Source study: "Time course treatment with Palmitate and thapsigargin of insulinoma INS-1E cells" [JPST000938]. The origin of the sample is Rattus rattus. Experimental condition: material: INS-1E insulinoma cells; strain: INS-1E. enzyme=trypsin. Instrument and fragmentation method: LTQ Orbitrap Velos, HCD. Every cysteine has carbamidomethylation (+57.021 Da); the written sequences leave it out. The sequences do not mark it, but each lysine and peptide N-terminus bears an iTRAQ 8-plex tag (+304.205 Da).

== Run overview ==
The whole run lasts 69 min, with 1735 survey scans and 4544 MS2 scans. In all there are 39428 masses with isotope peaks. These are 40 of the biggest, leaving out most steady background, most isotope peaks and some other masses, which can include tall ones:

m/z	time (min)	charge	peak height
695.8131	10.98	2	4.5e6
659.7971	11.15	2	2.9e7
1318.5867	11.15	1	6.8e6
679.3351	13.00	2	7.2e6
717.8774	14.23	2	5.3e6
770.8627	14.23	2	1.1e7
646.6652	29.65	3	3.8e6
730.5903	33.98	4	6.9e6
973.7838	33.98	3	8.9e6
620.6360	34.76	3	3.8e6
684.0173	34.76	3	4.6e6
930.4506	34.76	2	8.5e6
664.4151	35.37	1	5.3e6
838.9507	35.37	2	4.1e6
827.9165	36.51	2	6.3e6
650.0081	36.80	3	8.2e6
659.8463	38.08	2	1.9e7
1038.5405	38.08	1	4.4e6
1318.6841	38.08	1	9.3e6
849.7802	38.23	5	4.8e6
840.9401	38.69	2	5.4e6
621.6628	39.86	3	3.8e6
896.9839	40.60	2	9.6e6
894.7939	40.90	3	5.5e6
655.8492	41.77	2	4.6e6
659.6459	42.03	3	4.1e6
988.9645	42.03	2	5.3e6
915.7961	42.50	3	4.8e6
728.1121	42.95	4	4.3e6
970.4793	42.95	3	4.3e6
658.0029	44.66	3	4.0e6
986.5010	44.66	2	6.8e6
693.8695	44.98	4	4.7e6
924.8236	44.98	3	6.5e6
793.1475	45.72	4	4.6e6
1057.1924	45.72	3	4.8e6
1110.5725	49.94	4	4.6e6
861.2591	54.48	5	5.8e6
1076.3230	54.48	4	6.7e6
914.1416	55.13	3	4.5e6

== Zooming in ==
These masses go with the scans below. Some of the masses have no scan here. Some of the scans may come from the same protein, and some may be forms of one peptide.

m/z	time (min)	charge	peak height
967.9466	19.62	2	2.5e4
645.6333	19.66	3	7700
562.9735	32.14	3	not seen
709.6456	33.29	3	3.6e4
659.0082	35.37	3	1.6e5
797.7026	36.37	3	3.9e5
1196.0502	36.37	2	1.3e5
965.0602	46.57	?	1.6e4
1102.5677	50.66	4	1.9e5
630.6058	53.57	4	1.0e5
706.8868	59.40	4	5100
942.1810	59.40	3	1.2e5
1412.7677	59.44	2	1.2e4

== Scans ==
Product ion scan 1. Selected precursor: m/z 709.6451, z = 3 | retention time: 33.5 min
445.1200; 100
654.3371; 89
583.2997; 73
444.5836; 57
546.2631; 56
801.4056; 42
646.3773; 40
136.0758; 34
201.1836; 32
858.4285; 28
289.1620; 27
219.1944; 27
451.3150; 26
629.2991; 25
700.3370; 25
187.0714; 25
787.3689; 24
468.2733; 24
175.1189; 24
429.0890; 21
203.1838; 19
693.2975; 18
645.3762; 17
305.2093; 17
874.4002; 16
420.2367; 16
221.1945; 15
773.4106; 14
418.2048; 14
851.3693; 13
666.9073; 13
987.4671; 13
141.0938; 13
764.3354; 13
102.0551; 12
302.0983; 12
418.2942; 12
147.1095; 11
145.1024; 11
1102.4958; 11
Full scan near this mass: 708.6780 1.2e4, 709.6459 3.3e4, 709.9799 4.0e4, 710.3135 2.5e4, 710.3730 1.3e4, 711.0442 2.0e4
ID: YDAFGEDSSSAM(ox)GAENR
Estimated confidence: 0.99
Explained peaks:
m/z 102.0551: Imm-E
m/z 136.0758: Imm-Y
m/z 175.1189: y(1)
m/z 187.0714: DA internal
m/z 289.1620: y(2)
m/z 302.0983: GED internal
m/z 305.2093: intact tag
m/z 418.2048: y(3)
m/z 468.2733: b(1)
m/z 546.2631: y(5)
m/z 583.2997: b(2)
m/z 629.2991: y(6)-CH4SO
m/z 654.3371: b(3)
m/z 693.2975: y(6)
m/z 700.3370: y(7)-CH4SO
m/z 764.3354: y(7)
m/z 773.4106: a(4)
m/z 787.3689: y(8)-CH4SO
m/z 801.4056: b(4)
m/z 851.3693: y(8)
m/z 858.4285: b(5)
m/z 874.4002: y(9)-CH4SO
m/z 987.4671: b(6)
m/z 1102.4958: b(7)

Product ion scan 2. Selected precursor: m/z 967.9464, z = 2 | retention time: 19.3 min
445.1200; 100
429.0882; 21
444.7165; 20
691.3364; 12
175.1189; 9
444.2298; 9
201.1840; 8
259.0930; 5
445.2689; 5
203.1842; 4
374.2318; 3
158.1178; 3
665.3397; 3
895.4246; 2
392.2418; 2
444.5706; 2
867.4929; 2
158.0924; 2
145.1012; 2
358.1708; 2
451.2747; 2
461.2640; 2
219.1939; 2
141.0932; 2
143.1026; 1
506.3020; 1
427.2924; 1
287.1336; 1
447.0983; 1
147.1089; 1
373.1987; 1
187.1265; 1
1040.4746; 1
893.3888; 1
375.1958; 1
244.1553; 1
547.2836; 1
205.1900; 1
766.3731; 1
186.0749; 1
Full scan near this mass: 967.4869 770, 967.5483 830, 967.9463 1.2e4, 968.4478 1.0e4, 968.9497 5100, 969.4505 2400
ID: SSADTEFSDGSTAAER
Estimated confidence: 0.99
Explained peaks:
m/z 158.0924: y(1)-NH3
m/z 175.1189: y(1)
m/z 287.1336: y(2)-NH3
m/z 358.1708: y(3)-NH3
m/z 375.1958: y(3)
m/z 392.2418: b(1)
m/z 451.2747: a(2)
m/z 461.2640: b(2)-H2O
m/z 547.2836: y(5)
m/z 665.3397: b(4)
m/z 691.3364: y(7)
m/z 766.3731: b(5)
m/z 893.3888: y(9)
m/z 895.4246: b(6)
m/z 1040.4746: y(10)

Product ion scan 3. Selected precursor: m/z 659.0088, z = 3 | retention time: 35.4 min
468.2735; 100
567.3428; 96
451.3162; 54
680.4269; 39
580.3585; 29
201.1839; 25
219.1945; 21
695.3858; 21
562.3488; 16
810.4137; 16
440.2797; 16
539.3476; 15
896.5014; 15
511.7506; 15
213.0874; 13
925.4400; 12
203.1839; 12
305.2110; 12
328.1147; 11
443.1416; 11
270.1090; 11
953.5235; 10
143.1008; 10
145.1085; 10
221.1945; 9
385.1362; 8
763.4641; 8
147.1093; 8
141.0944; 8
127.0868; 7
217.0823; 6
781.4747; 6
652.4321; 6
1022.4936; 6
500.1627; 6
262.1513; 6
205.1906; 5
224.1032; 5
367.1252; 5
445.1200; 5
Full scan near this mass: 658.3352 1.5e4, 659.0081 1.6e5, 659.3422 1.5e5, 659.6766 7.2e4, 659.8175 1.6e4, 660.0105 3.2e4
ID: YVLTDGPDDDEK
Estimated confidence: 0.99
Explained peaks:
m/z 213.0874: PD internal
m/z 217.0823: TD internal
m/z 270.1090: DGP internal
m/z 305.2110: intact tag
m/z 328.1147: PDD internal
m/z 385.1362: DGPD internal
m/z 440.2797: a(1)
m/z 443.1416: PDDD internal
m/z 451.3162: y(1)
m/z 468.2735: b(1)
m/z 511.7506: y(6)^2
m/z 539.3476: a(2)
m/z 562.3488: y(2)-H2O
m/z 567.3428: b(2)
m/z 580.3585: y(2)
m/z 652.4321: a(3)
m/z 680.4269: b(3)
m/z 695.3858: y(3)
m/z 763.4641: b(4)-H2O
m/z 781.4747: b(4)
m/z 810.4137: y(4)
m/z 896.5014: b(5)
m/z 925.4400: y(5)
m/z 953.5235: b(6)
m/z 1022.4936: y(6)

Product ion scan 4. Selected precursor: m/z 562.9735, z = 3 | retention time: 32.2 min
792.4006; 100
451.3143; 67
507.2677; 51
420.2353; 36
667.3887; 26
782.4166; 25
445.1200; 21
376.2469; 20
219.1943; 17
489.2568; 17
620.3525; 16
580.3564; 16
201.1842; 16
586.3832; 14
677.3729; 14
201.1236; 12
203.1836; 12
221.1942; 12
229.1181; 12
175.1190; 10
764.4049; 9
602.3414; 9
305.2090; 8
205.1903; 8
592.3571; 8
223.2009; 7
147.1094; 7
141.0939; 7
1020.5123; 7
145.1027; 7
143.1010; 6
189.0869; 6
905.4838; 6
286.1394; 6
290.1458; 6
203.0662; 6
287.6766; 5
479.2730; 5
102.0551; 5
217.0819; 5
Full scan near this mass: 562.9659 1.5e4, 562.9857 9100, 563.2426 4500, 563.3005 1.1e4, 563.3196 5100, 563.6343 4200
ID: DSIGDIDSEK
Estimated confidence: 0.99
Explained peaks:
m/z 102.0551: Imm-E
m/z 189.0869: SE-CO internal
m/z 201.1236: SI internal
m/z 203.0662: DS internal
m/z 217.0819: SE internal
m/z 229.1181: DI internal
m/z 286.1394: IGD internal
m/z 305.2090: intact tag
m/z 420.2353: b(1)
m/z 451.3143: y(1)
m/z 479.2730: a(2)
m/z 489.2568: b(2)-H2O
m/z 507.2677: b(2)
m/z 580.3564: y(2)
m/z 592.3571: a(3)
m/z 602.3414: b(3)-H2O
m/z 620.3525: b(3)
m/z 667.3887: y(3)
m/z 677.3729: b(4)
m/z 764.4049: y(4)-H2O
m/z 782.4166: y(4)
m/z 792.4006: b(5)
m/z 905.4838: b(6)
m/z 1020.5123: b(7)

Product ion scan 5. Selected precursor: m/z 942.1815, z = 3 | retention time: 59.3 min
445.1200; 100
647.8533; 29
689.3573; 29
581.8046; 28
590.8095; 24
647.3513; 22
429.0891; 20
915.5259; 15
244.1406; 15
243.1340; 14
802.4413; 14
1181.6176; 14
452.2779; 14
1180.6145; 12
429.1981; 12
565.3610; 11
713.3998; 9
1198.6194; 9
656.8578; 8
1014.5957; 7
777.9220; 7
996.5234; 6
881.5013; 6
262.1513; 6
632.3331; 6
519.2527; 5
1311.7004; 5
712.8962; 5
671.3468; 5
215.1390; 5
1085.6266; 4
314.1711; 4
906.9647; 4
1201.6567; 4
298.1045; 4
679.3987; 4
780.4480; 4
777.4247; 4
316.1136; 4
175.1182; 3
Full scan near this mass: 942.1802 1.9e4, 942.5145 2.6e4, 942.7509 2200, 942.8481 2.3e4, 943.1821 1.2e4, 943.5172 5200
ID: FLGGTTDTTILEADAVLLGLQESR
Estimated confidence: 0.99
Explained peaks:
m/z 175.1182: y(1)
m/z 244.1406: y(2)-H2O
m/z 262.1513: y(2)
m/z 298.1045: EAD-H2O internal
m/z 314.1711: LEA internal
m/z 316.1136: EAD internal
m/z 429.1981: LEAD internal
m/z 452.2779: b(1)
m/z 519.2527: y(4)
m/z 565.3610: b(2)
m/z 632.3331: y(5)
m/z 671.3468: y(6)-H2O
m/z 679.3987: b(4)
m/z 689.3573: y(6)
m/z 780.4480: b(5)
m/z 802.4413: y(7)
m/z 881.5013: b(6)
m/z 915.5259: y(8)
m/z 996.5234: b(7)
m/z 1014.5957: y(9)
m/z 1085.6266: y(10)
m/z 1180.6145: b(9)-H2O
m/z 1181.6176: b(9)-H2O isotope
m/z 1198.6194: b(9)
m/z 1311.7004: b(10)

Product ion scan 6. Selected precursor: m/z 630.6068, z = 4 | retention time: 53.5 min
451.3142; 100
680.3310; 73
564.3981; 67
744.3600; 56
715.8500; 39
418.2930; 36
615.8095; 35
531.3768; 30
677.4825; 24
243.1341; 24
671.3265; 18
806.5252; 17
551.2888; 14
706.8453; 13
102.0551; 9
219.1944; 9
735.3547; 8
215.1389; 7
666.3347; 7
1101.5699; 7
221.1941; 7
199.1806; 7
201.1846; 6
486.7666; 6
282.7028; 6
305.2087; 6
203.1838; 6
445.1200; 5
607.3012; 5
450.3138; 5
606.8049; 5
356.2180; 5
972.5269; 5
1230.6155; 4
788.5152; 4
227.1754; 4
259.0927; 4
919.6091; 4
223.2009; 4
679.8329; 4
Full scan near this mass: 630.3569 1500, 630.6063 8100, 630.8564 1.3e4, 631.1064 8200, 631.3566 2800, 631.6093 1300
ID: LLQT(-h2o)DDEEEAGLLELLK
Estimated confidence: 0.30
Lower-ranked matches: LLQTD(-h2o)DEEEAGLLELLK, probability 0.30; LLQTDD(-h2o)EEEAGLLELLK, probability 0.30
Explained peaks under the best match:
m/z 102.0551: Imm-E
m/z 199.1806: LL-CO internal
m/z 215.1389: LE-CO internal
m/z 227.1754: LL internal
m/z 243.1341: LE internal
m/z 259.0927: EE internal
m/z 282.7028: y(2)^2
m/z 305.2087: intact tag
m/z 356.2180: LLE internal
m/z 418.2930: b(1)
m/z 451.3142: y(1)
m/z 531.3768: b(2)
m/z 564.3981: y(2)
m/z 677.4825: y(3)
m/z 788.5152: y(4)-H2O
m/z 806.5252: y(4)
m/z 919.6091: y(5)
m/z 972.5269: b(6)
m/z 1101.5699: b(7)
m/z 1230.6155: b(8)

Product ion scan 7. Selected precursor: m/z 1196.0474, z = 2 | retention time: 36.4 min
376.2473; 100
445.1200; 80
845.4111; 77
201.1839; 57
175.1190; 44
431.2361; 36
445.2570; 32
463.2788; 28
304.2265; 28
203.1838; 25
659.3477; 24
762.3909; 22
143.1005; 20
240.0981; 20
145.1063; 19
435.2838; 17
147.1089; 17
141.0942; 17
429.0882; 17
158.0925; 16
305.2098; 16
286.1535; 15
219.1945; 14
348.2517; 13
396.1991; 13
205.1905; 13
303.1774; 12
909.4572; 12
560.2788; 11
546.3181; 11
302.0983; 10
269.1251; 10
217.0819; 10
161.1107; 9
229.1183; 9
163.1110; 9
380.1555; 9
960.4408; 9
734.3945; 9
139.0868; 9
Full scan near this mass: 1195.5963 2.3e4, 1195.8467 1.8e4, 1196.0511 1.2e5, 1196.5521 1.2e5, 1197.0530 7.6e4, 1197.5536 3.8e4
ID: ASM(ox)SEFLESEDGEVEQQR
Estimated confidence: 0.99
Explained peaks:
m/z 158.0925: y(1)-NH3
m/z 175.1190: y(1)
m/z 217.0819: SE internal
m/z 229.1183: EV internal
m/z 286.1535: y(2)-NH3
m/z 302.0983: EDG internal
m/z 303.1774: y(2)
m/z 305.2098: intact tag
m/z 348.2517: a(1)
m/z 376.2473: b(1)
m/z 431.2361: y(3)
m/z 435.2838: a(2)
m/z 463.2788: b(2)
m/z 546.3181: b(3)-CH4SO
m/z 560.2788: y(4)
m/z 659.3477: y(5)
m/z 762.3909: b(5)-CH4SO
m/z 845.4111: y(7)
m/z 909.4572: b(6)-CH4SO
m/z 960.4408: y(8)

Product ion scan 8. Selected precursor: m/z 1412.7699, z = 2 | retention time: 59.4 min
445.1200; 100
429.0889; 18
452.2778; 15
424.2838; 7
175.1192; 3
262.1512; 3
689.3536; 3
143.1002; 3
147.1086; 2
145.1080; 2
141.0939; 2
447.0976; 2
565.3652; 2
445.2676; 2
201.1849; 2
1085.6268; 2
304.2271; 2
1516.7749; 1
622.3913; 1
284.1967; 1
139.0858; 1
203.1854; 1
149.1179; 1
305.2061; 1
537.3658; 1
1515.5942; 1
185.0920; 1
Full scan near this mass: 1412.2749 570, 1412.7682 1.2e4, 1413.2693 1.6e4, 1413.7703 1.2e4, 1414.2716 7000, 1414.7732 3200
The same neutral mass as scan 5, at another charge and at about the same time. Recurring here: scan 5's b(1), b(2), y(1), y(2), y(6) and y(10).
ID: FLGGTTDTTILEADAVLLGLQESR
Estimated confidence: 0.90
Explained peaks:
m/z 175.1192: y(1)
m/z 262.1512: y(2)
m/z 284.1967: AVL internal
m/z 424.2838: a(1)
m/z 452.2778: b(1)
m/z 537.3658: a(2)
m/z 565.3652: b(2)
m/z 622.3913: b(3)
m/z 689.3536: y(6)
m/z 1085.6268: y(10)

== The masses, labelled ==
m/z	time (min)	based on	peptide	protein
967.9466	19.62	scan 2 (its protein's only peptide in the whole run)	SSADTEFSDGSTAAER	Ythdc2 (rests on one peptide)
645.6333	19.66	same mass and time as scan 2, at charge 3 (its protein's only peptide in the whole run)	SSADTEFSDGSTAAER	Ythdc2 (rests on one peptide)
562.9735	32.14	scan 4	DSIGDIDSEK	Ddhd2
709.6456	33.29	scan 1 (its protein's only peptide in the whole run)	YDAFGEDSSSAM(ox)GAENR	Nop58 (rests on one peptide)
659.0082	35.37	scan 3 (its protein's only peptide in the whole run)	YVLTDGPDDDEK	Tbce (rests on one peptide)
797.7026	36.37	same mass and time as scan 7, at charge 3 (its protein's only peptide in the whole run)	ASM(ox)SEFLESEDGEVEQQR	Suz12 (rests on one peptide)
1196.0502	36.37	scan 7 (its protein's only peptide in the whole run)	ASM(ox)SEFLESEDGEVEQQR	Suz12 (rests on one peptide)
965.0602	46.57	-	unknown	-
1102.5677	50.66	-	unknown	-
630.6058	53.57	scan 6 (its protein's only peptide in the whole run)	LLQT(-h2o)DDEEEAGLLELLK (site uncertain)	Cse1l (rests on one peptide)
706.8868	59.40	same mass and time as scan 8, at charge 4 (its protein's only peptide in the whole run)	FLGGTTDTTILEADAVLLGLQESR	RCG41402, isoform CRA_b (A6IH68) (rests on one peptide)
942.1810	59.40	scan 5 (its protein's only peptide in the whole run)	FLGGTTDTTILEADAVLLGLQESR	RCG41402, isoform CRA_b (A6IH68) (rests on one peptide)
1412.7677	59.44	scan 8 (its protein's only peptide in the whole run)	FLGGTTDTTILEADAVLLGLQESR	RCG41402, isoform CRA_b (A6IH68) (rests on one peptide)